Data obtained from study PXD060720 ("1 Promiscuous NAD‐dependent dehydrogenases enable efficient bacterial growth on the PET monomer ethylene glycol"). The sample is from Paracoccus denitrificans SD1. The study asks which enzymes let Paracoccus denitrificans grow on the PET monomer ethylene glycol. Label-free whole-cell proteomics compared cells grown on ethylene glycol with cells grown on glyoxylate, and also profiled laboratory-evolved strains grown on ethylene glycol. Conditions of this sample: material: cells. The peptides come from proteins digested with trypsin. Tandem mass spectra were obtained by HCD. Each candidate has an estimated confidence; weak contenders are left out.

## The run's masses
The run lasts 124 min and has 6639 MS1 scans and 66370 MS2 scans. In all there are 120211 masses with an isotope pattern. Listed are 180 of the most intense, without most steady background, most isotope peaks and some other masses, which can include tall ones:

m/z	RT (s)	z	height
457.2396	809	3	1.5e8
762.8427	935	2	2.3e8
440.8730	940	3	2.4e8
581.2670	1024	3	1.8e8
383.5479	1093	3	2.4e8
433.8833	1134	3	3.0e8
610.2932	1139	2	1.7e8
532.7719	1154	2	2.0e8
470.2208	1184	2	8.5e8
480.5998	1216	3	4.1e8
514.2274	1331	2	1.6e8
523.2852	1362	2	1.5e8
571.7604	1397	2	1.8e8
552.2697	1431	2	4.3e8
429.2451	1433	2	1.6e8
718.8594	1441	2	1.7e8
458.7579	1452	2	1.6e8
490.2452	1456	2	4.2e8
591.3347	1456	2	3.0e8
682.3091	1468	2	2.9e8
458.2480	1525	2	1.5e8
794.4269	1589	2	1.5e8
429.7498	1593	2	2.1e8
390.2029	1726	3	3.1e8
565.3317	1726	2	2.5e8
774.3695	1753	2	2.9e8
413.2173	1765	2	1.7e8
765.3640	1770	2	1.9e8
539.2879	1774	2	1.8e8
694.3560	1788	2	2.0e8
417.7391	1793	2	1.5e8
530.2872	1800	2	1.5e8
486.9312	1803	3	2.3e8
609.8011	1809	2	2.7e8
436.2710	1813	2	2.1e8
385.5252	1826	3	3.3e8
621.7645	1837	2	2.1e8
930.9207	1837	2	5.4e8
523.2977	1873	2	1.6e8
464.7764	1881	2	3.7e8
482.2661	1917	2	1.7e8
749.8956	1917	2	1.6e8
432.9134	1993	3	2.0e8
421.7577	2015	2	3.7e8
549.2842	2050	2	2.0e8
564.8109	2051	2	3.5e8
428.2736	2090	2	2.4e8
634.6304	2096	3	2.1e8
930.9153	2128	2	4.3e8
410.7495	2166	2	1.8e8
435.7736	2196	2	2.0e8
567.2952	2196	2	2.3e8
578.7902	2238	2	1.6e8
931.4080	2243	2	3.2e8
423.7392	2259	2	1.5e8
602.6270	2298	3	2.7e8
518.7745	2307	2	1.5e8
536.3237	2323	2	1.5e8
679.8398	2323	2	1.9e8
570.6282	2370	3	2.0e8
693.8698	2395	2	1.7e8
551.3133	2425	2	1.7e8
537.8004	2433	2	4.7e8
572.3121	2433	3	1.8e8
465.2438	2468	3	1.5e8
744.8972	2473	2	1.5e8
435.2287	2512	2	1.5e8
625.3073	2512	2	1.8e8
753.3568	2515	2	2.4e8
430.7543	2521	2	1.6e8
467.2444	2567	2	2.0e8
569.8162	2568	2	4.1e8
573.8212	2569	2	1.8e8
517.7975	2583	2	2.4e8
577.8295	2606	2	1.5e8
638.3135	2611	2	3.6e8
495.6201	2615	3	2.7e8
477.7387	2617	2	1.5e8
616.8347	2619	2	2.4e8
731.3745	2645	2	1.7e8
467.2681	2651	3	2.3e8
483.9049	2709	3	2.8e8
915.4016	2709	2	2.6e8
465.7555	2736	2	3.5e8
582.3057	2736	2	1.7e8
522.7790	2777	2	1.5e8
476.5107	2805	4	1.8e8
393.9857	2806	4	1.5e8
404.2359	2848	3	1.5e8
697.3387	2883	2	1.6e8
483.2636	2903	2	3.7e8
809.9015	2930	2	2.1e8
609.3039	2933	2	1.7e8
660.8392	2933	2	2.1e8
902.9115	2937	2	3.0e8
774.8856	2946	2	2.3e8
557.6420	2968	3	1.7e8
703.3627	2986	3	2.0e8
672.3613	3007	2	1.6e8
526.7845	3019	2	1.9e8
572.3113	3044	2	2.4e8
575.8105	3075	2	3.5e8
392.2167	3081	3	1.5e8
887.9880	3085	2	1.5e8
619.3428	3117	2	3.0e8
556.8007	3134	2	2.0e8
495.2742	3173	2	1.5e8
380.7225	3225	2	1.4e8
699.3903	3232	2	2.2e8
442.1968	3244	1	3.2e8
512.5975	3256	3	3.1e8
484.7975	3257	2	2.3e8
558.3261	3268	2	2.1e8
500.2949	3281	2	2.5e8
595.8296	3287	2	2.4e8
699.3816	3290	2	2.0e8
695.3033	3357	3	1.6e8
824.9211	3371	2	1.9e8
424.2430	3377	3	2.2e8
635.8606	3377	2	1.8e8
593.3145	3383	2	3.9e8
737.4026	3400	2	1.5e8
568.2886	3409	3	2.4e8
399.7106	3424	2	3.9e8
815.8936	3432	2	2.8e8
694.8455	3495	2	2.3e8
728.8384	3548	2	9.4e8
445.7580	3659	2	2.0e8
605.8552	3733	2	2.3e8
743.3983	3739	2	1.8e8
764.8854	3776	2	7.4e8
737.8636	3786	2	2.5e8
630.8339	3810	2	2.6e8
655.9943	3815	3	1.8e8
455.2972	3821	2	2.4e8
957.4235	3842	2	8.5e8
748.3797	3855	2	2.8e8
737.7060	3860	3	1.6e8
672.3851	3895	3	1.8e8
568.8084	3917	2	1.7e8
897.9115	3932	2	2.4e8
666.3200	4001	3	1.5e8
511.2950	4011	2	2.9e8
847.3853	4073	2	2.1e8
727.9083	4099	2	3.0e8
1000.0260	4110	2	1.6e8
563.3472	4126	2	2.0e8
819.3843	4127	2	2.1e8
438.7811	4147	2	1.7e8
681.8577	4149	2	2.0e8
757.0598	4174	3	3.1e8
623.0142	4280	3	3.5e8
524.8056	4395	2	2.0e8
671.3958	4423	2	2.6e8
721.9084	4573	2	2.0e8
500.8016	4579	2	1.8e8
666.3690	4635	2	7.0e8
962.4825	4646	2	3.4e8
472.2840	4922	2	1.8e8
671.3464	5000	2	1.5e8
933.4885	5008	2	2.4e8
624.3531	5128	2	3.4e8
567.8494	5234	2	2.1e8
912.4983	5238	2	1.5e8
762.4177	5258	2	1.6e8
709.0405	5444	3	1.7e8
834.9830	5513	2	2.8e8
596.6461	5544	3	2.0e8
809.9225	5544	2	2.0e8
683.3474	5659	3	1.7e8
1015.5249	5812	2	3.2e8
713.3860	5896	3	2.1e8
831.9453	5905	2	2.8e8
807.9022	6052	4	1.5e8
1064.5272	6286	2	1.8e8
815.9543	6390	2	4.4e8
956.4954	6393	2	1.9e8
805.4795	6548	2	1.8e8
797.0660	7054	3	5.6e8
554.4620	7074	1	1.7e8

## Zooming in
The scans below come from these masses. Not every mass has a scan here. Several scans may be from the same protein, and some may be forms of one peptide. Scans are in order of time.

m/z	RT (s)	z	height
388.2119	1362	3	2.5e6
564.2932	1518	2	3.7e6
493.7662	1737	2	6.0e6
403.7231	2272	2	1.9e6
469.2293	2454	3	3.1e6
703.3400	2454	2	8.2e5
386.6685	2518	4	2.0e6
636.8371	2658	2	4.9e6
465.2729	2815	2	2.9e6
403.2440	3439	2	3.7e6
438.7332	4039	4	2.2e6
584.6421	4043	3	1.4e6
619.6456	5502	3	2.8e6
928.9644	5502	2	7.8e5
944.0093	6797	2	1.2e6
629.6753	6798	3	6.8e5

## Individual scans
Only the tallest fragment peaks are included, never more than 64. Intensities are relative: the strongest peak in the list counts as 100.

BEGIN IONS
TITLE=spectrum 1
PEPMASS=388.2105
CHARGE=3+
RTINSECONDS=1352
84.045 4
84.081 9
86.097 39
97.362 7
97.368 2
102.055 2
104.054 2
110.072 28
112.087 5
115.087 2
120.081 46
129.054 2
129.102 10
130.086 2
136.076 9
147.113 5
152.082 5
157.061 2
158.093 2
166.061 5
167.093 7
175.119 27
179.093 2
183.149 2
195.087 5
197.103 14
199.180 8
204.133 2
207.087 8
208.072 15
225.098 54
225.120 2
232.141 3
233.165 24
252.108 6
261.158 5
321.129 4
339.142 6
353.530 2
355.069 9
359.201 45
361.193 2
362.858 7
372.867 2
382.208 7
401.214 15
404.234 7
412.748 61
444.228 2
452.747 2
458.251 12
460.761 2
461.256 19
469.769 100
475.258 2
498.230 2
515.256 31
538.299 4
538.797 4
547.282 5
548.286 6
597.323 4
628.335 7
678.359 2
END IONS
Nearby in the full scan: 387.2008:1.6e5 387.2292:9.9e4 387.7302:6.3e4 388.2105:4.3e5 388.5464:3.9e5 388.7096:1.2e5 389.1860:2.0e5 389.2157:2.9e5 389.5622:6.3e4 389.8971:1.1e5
Proposed sequence: SHNPIRPWR, 0.99
Protein: 4-hydroxy-3-methylbut-2-en-1-yl diphosphate synthase (flavodoxin) (ispG, A1B323)
Ion assignments:
mz,ion
86.097,imm L/I
110.072,imm H
112.087,imm R-NH3
158.093,y1-NH3
175.119,y1
197.103,a2
207.087,b2-H2O
225.098,b2
252.108,int HN
321.129,b3-H2O
339.142,b3
359.201,y8+++
382.208,prec-H2O+++
404.234,y6-NH3++
412.748,y6++
458.251,y3
461.256,y7-NH3++
469.769,y7++
538.299,y8++
538.797,y8++ 13C
597.323,y4-NH3

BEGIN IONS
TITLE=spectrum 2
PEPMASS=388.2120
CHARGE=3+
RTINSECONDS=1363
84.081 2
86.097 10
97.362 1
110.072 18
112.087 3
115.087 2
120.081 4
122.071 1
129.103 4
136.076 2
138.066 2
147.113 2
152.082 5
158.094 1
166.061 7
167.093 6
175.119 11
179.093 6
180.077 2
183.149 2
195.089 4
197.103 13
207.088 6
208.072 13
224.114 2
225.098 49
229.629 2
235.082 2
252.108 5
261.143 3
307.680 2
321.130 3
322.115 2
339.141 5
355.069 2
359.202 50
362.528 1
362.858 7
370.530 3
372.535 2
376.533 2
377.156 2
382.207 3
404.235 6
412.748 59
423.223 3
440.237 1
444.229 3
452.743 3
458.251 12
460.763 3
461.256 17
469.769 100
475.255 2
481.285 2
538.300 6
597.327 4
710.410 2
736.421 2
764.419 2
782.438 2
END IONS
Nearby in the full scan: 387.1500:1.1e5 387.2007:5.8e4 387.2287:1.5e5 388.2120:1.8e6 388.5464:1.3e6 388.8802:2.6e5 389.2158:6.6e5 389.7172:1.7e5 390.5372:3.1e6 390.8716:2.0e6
The same precursor as scan 1 and at about the same time. The peaks in common include that scan's b2, b3, y1, y3, y6++, y7++, y8++ and y8+++.
Proposed sequence: SHNPIRPWR, 0.99
Protein: 4-hydroxy-3-methylbut-2-en-1-yl diphosphate synthase (flavodoxin) (ispG, A1B323)
Ion assignments:
mz,ion
86.097,imm L/I
110.072,imm H
112.087,imm R-NH3
158.094,y1-NH3
175.119,y1
197.103,a2
207.088,b2-H2O
224.114,int HN-CO
225.098,b2
229.629,y3++
252.108,int HN
307.680,y4++
321.130,b3-H2O
322.115,b3-NH3
339.141,b3
359.202,y8+++
382.207,prec-H2O+++
404.235,y6-NH3++
412.748,y6++
440.237,y3-H2O
458.251,y3
461.256,y7-NH3++
469.769,y7++
481.285,int NPIR
538.300,y8++
597.327,y4-NH3
710.410,y5-NH3

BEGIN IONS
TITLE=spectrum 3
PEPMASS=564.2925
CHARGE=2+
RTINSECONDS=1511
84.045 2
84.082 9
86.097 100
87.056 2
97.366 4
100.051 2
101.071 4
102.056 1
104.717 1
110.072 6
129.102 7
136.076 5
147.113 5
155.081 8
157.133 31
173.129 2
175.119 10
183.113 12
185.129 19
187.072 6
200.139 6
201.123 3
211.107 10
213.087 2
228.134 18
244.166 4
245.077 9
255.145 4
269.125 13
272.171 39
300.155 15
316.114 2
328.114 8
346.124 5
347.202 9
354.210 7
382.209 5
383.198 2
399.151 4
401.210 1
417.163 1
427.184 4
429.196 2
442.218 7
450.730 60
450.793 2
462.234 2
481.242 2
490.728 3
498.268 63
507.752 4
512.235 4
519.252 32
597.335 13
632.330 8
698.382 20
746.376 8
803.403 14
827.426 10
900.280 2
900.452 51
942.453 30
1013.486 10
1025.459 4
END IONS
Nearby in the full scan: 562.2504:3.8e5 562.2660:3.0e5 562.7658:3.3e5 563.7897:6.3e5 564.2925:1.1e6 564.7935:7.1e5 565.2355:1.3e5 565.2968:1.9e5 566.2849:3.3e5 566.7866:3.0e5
Proposed sequence: INPGNIGDATR, 0.99
Protein: 4-hydroxy-3-methylbut-2-en-1-yl diphosphate synthase (flavodoxin) (ispG, A1B323)
Ion assignments:
mz,ion
86.097,imm L/I
87.056,imm N
155.081,int PG
175.119,y1
187.072,int DA
200.139,a2
211.107,b2-NH3
228.134,b2
269.125,int NPG
347.202,y3
382.209,b4
442.218,y9-NH3++
450.730,y9++
462.234,y4
507.752,y10++
519.252,y5
632.330,y6
746.376,y7
803.403,y8
900.452,y9
Probably mixed in: LADETVPEPR (2+), giving b2 185.129, y2 272.171, b3 300.155, b4 429.196, y4 498.268, y5 597.335, y6 698.382, y7 827.426, y8 942.453, y9 1013.486

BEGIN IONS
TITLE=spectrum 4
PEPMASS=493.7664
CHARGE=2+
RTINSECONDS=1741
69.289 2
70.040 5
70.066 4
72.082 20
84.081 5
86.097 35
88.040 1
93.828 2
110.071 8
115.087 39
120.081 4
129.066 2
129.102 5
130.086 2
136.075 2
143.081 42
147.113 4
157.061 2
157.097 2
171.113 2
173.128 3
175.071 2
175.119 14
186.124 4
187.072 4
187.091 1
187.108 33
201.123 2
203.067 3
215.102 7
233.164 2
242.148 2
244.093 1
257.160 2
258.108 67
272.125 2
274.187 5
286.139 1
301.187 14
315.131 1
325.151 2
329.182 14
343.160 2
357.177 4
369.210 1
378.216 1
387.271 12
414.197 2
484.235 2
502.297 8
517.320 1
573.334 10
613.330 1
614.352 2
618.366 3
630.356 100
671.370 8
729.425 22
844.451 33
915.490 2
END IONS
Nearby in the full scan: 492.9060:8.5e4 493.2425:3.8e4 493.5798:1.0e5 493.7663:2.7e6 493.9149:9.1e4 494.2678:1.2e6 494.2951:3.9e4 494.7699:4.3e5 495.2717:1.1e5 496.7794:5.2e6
Proposed sequence: AADVGADIVR, 0.99
Protein: 4-hydroxy-3-methylbut-2-en-1-yl diphosphate synthase (flavodoxin) (ispG, A1B323)
Ion assignments:
mz,ion
72.082,imm V
86.097,imm L/I
88.040,imm D
115.087,a2
129.066,int GA
129.102,int VG-CO
143.081,b2
157.097,int VG
175.119,y1
187.072,int AD
187.108,int DV-CO
215.102,int DV
244.093,int GAD
257.160,y2-NH3
258.108,b3
272.125,int DVG
274.187,y2
286.139,int ADV
329.182,a4
343.160,int ADVG
357.177,b4
387.271,y3
414.197,b5
502.297,y4
573.334,y5
613.330,y6-NH3
630.356,y6
729.425,y7
844.451,y8
915.490,y9

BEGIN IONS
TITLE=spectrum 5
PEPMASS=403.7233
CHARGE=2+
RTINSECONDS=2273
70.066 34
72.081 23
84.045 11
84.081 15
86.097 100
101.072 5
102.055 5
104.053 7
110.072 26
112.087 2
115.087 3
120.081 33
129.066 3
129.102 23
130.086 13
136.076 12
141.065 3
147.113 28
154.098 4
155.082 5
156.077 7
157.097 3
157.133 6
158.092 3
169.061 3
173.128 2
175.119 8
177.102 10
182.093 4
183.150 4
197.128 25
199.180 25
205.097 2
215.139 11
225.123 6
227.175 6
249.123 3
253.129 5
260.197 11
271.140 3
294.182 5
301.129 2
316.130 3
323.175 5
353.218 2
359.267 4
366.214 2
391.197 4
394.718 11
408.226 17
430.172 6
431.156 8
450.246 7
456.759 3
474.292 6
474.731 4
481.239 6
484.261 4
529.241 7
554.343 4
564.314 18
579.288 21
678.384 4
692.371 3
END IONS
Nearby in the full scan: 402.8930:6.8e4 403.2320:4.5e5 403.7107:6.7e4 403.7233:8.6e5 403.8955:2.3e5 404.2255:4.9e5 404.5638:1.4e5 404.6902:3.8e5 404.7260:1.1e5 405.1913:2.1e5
Proposed sequence: QGFDVIK, 0.99
Protein: 4-hydroxy-3-methylbut-2-en-1-yl diphosphate synthase (flavodoxin) (ispG, A1B323)
Ion assignments:
mz,ion
72.081,imm V
84.045,imm Q-NH3
84.081,imm K-NH3
86.097,imm L/I
101.072,a1
120.081,imm F
129.102,y1-H2O
130.086,y1-NH3
147.113,y1
158.092,a2
169.061,b2-NH3
177.102,int GF-CO
205.097,int GF
260.197,y2
316.130,b3-NH3
359.267,y3
394.718,prec-H2O++
430.172,b4-H2O
431.156,b4-NH3
474.292,y4
529.241,b5-H2O
678.384,y6

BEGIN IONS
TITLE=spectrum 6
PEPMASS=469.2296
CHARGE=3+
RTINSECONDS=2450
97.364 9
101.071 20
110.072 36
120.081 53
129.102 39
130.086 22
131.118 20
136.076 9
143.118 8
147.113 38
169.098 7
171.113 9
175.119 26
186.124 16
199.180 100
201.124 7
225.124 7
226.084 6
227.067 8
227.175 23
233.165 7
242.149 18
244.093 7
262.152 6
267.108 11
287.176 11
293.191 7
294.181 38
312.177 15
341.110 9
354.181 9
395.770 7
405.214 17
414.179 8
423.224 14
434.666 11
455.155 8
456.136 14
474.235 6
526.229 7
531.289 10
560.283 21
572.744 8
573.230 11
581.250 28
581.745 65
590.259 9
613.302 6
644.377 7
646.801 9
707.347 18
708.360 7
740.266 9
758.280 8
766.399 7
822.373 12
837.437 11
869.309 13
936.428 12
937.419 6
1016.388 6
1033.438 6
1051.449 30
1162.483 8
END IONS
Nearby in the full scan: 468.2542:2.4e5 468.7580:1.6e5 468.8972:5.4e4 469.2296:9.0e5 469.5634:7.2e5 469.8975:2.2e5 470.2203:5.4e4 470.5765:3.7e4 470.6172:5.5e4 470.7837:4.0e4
Proposed sequence: ILQDNDFHEFK, 0.99
Protein: 4-hydroxy-3-methylbut-2-en-1-yl diphosphate synthase (flavodoxin) (ispG, A1B323)
Ion assignments:
mz,ion
101.071,imm Q
110.072,imm H
120.081,imm F
129.102,y1-H2O
130.086,y1-NH3
147.113,y1
199.180,a2
227.175,b2
242.149,int LQ
244.093,int QD
267.108,int HE
294.181,y2
354.181,y5++
405.214,y3-H2O
414.179,int FHE
423.224,y3
526.229,y8++
560.283,y4
581.250,y9-H2O++
581.745,y9-NH3++
590.259,y9++
646.801,y10++
707.347,y5
822.373,y6
936.428,y7
1033.438,y8-H2O
1051.449,y8
1162.483,y9-NH3

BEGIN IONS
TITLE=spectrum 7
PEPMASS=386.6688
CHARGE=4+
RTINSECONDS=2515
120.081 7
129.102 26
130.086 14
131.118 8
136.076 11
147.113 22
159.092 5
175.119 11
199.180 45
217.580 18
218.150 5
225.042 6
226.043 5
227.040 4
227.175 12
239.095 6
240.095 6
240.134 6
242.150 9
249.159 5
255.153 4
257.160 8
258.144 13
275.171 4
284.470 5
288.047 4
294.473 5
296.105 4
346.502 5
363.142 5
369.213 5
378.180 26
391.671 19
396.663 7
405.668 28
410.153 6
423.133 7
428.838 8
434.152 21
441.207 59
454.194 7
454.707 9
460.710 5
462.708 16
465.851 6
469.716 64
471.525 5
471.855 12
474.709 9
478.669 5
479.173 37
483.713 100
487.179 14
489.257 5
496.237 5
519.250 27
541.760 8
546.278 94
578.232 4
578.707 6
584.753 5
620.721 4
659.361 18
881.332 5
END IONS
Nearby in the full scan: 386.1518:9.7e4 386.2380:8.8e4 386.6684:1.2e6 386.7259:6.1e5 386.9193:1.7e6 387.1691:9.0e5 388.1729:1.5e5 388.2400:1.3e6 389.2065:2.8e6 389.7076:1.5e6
Proposed sequence: no confident match

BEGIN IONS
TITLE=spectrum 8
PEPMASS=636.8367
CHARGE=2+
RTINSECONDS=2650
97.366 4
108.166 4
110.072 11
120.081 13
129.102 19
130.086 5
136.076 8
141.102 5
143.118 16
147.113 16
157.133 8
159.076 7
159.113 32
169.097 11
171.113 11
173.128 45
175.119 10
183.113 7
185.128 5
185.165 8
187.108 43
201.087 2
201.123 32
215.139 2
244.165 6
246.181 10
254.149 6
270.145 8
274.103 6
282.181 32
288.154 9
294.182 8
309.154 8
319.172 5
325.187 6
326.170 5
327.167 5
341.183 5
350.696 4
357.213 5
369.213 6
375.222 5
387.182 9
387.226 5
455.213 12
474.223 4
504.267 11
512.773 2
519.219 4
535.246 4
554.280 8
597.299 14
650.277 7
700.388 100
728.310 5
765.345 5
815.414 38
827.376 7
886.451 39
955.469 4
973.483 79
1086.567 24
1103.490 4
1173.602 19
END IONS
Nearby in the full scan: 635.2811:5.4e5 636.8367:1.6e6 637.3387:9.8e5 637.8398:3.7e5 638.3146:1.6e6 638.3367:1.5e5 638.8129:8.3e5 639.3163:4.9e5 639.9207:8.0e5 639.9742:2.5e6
Proposed sequence: VSLSADPVEEVK, 0.99
Protein: 4-hydroxy-3-methylbut-2-en-1-yl diphosphate synthase (flavodoxin) (ispG, A1B323)
Ion assignments:
mz,ion
129.102,y1-H2O
130.086,y1-NH3
147.113,y1
159.076,int SA
159.113,a2
169.097,b2-H2O
173.128,int SL-CO
183.113,int SL-H2O
187.108,b2
201.123,int SL
246.181,y2
270.145,int SLS-H2O
274.103,int SAD
282.181,b3-H2O
288.154,int SLS
326.170,int PVE
350.696,y6++
357.213,y3-H2O
369.213,b4-H2O
375.222,y3
387.226,b4
455.213,int PVEE
504.267,y4
554.280,int PVEEV
700.388,y6
815.414,y7
886.451,y8
955.469,y9-H2O
973.483,y9
1086.567,y10
1173.602,y11

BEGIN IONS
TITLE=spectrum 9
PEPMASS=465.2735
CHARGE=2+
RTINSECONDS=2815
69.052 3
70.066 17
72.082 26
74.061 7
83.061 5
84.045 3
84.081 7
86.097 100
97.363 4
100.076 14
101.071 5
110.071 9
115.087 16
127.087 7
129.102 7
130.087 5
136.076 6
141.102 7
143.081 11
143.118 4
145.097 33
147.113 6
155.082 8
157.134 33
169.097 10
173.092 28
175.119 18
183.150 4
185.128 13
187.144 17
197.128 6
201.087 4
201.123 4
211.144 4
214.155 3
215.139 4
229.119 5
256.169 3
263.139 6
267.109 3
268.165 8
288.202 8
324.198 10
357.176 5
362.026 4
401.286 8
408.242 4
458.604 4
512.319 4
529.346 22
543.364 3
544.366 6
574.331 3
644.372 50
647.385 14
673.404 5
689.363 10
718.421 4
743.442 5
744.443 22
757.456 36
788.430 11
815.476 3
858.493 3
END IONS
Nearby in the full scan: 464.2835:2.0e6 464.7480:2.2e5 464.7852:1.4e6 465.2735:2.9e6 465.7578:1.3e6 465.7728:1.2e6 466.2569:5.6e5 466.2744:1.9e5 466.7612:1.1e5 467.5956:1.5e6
Proposed sequence: ATLDQIIR, 0.99
Protein: 4-hydroxy-3-methylbut-2-en-1-yl diphosphate synthase (flavodoxin) (ispG, A1B323)
Ion assignments:
mz,ion
74.061,imm T
84.045,imm Q-NH3
86.097,imm L/I
101.071,imm Q
145.097,a2
155.082,b2-H2O
173.092,b2
175.119,y1
187.144,int TL-CO
197.128,int TL-H2O
201.123,int LD-CO
215.139,int TL
229.119,int LD
268.165,b3-H2O
288.202,y2
401.286,y3
512.319,y4-NH3
529.346,y4
644.372,y5
757.456,y6
Probably mixed in: AAVDAWGLK (2+), giving b2 143.081, y1 147.113, b4 357.176, y5 574.331, y6 689.363, y7 788.430

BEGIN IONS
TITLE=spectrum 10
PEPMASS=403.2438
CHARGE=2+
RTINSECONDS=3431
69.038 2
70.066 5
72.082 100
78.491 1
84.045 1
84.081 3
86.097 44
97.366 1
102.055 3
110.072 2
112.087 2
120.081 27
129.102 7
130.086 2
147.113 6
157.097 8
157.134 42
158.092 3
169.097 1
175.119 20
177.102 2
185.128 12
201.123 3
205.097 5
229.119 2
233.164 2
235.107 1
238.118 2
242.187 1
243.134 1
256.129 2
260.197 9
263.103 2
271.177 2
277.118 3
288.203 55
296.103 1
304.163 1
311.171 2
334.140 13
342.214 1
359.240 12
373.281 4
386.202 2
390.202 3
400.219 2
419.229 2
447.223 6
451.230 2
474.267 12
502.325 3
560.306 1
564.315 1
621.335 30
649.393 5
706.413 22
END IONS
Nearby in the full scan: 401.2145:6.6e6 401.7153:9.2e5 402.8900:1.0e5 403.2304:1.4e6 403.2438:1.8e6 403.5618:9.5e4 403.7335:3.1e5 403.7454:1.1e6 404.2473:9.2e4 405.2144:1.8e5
Proposed sequence: VGFEILK, 0.99
Protein: 4-hydroxy-3-methylbut-2-en-1-yl diphosphate synthase (flavodoxin) (ispG, A1B323)
Ion assignments:
mz,ion
72.082,imm V
84.045,imm E-H2O
84.081,imm K-NH3
86.097,imm L/I
102.055,imm E
120.081,imm F
129.102,a2
130.086,y1-NH3
147.113,y1
157.097,b2
177.102,int GF-CO
205.097,int GF
242.187,y2-H2O
243.134,int EI
260.197,y2
277.118,int FE
304.163,b3
334.140,int GFE
373.281,y3
390.202,int FEI
447.223,int GFEI
502.325,y4
649.393,y5
706.413,y6

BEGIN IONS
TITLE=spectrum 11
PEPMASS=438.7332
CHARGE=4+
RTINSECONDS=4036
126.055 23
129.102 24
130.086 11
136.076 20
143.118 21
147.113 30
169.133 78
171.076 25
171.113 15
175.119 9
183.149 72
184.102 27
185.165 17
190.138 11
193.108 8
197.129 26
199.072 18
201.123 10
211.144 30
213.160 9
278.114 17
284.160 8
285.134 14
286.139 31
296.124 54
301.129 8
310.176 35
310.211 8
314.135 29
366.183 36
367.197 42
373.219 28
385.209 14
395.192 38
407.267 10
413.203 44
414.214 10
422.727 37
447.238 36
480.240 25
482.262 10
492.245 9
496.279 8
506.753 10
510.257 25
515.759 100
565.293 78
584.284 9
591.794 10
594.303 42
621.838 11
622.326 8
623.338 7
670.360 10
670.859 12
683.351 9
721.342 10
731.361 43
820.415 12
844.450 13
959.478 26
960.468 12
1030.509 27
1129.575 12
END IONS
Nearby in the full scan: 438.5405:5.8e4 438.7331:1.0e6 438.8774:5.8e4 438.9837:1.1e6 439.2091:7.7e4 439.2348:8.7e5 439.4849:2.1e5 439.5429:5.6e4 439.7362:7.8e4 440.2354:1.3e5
Proposed sequence: ESPVPIVADIHFHYK, 0.99
Protein: 4-hydroxy-3-methylbut-2-en-1-yl diphosphate synthase (flavodoxin) (ispG, A1B323)
Ion assignments:
mz,ion
129.102,y1-H2O
130.086,y1-NH3
136.076,imm Y
143.118,int VA-CO
147.113,y1
169.133,int PV-CO
171.113,int VA
183.149,int PI-CO
185.165,int IV-CO
197.129,int PV
199.072,b2-H2O
211.144,int PI
213.160,int IV
284.160,int SPV
285.134,int HF
286.139,a3
296.124,b3-H2O
301.129,int HY
310.176,y2
310.211,int VPI
314.135,b3
366.183,y5++
385.209,a4
395.192,b4-H2O
407.267,int PVPI
413.203,b4
414.214,y6-NH3++
422.727,y6++
447.238,y3
480.240,y7++
482.262,a5
492.245,b5-H2O
496.279,int PIVAD
506.753,y8-H2O++
510.257,b5
515.759,y8++
565.293,y9++
594.303,y4
621.838,y10++
623.338,b6
670.360,y11++
670.859,y11++ 13C
731.361,y5
844.450,y6
959.478,y7
1030.509,y8
1129.575,y9

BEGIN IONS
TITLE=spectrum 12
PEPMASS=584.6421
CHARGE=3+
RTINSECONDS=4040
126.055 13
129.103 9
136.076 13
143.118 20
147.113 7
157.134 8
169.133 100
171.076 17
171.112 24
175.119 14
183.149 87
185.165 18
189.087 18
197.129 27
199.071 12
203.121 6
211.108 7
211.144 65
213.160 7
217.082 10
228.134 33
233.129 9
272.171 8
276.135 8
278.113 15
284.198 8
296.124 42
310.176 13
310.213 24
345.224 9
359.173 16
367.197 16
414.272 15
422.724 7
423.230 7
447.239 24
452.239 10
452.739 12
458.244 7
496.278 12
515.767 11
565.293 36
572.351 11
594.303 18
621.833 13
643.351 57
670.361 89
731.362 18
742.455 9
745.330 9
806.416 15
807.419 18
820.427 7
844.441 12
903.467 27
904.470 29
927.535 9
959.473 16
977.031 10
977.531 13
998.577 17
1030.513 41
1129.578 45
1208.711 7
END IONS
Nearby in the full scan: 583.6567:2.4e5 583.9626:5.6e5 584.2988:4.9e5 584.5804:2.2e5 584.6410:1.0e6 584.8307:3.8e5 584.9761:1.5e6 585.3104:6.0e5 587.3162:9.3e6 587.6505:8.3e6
Same neutral mass as scan 11, at another charge and at about the same time. Shared peaks include scan 11's y6, y6++, y7, y8, y9, y9++, y10++ and y11++.
Proposed sequence: ESPVPIVADIHFHYK, 0.99
Protein: 4-hydroxy-3-methylbut-2-en-1-yl diphosphate synthase (flavodoxin) (ispG, A1B323)
Ion assignments:
mz,ion
129.103,y1-H2O
136.076,imm Y
147.113,y1
189.087,a2
199.071,b2-H2O
217.082,b2
296.124,b3-H2O
310.176,y2
310.213,int VPI
422.724,y6++
447.239,y3
496.278,int PIVAD
565.293,y9++
594.303,y4
621.833,y10++
670.361,y11++
731.362,y5
844.441,y6
959.473,y7
1030.513,y8
1129.578,y9
Probably mixed in: VALVGDAAHGVHPIAGQGLNLGLR (4+), giving b2 171.112, y1 175.119, b3 284.198, y3 345.224, y5 572.351, y7 742.455, y9 927.535, y10 998.577, y12 1208.711

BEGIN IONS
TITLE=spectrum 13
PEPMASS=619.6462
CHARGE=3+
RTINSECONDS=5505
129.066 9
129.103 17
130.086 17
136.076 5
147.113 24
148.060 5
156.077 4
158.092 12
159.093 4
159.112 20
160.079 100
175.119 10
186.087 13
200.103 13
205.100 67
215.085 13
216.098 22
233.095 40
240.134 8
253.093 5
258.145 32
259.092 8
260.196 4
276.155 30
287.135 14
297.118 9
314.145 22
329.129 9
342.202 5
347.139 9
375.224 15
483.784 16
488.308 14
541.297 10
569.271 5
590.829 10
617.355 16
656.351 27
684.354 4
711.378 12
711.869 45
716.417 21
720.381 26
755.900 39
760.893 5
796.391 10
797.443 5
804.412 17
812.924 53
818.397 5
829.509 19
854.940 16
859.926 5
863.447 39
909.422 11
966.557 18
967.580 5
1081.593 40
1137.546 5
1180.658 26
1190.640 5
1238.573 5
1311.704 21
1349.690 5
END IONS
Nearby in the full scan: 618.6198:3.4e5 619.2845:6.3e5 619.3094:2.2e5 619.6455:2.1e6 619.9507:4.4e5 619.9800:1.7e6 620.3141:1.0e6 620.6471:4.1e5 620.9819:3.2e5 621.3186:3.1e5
Proposed sequence: MTNAQMVDHIVELVEK, 0.99
Protein: 4-hydroxy-3-methylbut-2-en-1-yl diphosphate synthase (flavodoxin) (ispG, A1B323)
Ion assignments:
mz,ion
129.103,y1-H2O
130.086,y1-NH3
147.113,y1
158.092,int NA-CO
186.087,int NA
200.103,int AQ
205.100,a2
215.085,b2-H2O
216.098,int TN
233.095,b2
253.093,int DH
258.145,y2-H2O
276.155,y2
287.135,int TNA
314.145,int NAQ
329.129,b3-H2O
342.202,int IVE
347.139,b3
375.224,y3
483.784,y8++
488.308,y4
541.297,y9++
590.829,y10++
617.355,y5
656.351,y11++
711.378,y12-H2O++
711.869,y12-NH3++
716.417,y6
720.381,y12++
755.900,y13++
804.412,y14-NH3++
812.924,y14++
829.509,y7
854.940,y15-NH3++
863.447,y15++
966.557,y8
1081.593,y9
1180.658,y10
1311.704,y11

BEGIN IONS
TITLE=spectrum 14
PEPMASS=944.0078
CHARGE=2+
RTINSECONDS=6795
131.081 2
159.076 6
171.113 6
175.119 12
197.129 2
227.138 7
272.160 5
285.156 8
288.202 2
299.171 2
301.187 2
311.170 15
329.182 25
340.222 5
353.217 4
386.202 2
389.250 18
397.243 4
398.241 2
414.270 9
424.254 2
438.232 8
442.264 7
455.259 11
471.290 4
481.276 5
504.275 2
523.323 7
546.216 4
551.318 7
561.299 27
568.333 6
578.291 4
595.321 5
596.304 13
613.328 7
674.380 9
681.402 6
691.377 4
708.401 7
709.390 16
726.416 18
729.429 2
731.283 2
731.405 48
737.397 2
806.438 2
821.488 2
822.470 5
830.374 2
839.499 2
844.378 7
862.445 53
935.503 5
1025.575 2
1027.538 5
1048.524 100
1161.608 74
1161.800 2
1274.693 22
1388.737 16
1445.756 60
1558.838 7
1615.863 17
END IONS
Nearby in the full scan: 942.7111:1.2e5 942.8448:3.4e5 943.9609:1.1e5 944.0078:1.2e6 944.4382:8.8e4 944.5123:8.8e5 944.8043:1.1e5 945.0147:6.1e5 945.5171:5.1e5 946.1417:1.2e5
Proposed sequence: SAIGLGNLLWMGIGDTIR, 0.99
Protein: 4-hydroxy-3-methylbut-2-en-1-yl diphosphate synthase (flavodoxin) (ispG, A1B323)
Ion assignments:
mz,ion
131.081,a2
159.076,b2
171.113,int IG
175.119,y1
272.160,b3
285.156,int LGN
288.202,y2
301.187,a4
311.170,b4-H2O
329.182,b4
389.250,y3
398.241,int LGNL
414.270,a5
424.254,b5-H2O
442.264,b5
481.276,b6-H2O
504.275,y4
561.299,y5
595.321,b7-H2O
596.304,b7-NH3
613.328,b7
674.380,y6
708.401,b8-H2O
709.390,b8-NH3
726.416,b8
731.405,y7
821.488,b9-H2O
822.470,b9-NH3
839.499,b9
862.445,y8
935.503,prec-NH3++
1025.575,b10
1048.524,y9
1161.608,y10
1274.693,y11
1388.737,y12
1445.756,y13
1558.838,y14
1615.863,y15

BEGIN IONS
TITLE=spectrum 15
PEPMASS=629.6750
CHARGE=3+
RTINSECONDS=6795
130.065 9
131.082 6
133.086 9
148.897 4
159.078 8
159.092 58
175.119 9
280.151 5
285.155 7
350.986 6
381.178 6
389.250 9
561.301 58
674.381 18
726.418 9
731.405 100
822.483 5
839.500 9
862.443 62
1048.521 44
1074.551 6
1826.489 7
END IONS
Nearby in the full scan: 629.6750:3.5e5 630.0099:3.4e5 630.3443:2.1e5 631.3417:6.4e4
Same neutral mass as scan 14, in a different charge state and at about the same time. Recurring here: that scan's b9, y1, y3, y5, y6, y7, y8 and y9.
Proposed sequence: SAIGLGNLLWMGIGDTIR, 0.99
Protein: 4-hydroxy-3-methylbut-2-en-1-yl diphosphate synthase (flavodoxin) (ispG, A1B323)
Ion assignments:
mz,ion
131.082,a2
159.078,b2
159.092,imm W
175.119,y1
285.155,int LGN
389.250,y3
561.301,y5
674.381,y6
726.418,b8
731.405,y7
822.483,b9-NH3
839.500,b9
862.443,y8
1048.521,y9

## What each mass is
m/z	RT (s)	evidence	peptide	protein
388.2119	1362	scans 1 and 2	SHNPIRPWR	ispG
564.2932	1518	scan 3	INPGNIGDATR	ispG
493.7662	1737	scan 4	AADVGADIVR	ispG
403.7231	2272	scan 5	QGFDVIK	ispG
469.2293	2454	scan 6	ILQDNDFHEFK	ispG
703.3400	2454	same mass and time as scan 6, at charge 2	ILQDNDFHEFK	ispG
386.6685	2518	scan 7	not assigned	-
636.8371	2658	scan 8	VSLSADPVEEVK	ispG
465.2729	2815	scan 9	ATLDQIIR	ispG
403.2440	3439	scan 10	VGFEILK	ispG
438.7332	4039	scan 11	ESPVPIVADIHFHYK	ispG
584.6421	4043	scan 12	ESPVPIVADIHFHYK	ispG
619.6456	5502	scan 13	MTNAQMVDHIVELVEK	ispG
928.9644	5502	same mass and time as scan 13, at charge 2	MTNAQMVDHIVELVEK	ispG
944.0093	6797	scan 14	SAIGLGNLLWMGIGDTIR	ispG
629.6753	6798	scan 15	SAIGLGNLLWMGIGDTIR	ispG

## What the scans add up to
- Scans 1, 2, 3, 4, 5, 6, 8, 9, 10, 11, 12, 13, 14 and 15: 11 peptides of 4-hydroxy-3-methylbut-2-en-1-yl diphosphate synthase (flavodoxin) (ispG, A1B323). These scans cover residues 2-10, 48-65, 83-97, 112-122, 172-182, 225-261, 281-287 and 345-360 of its 374 residues.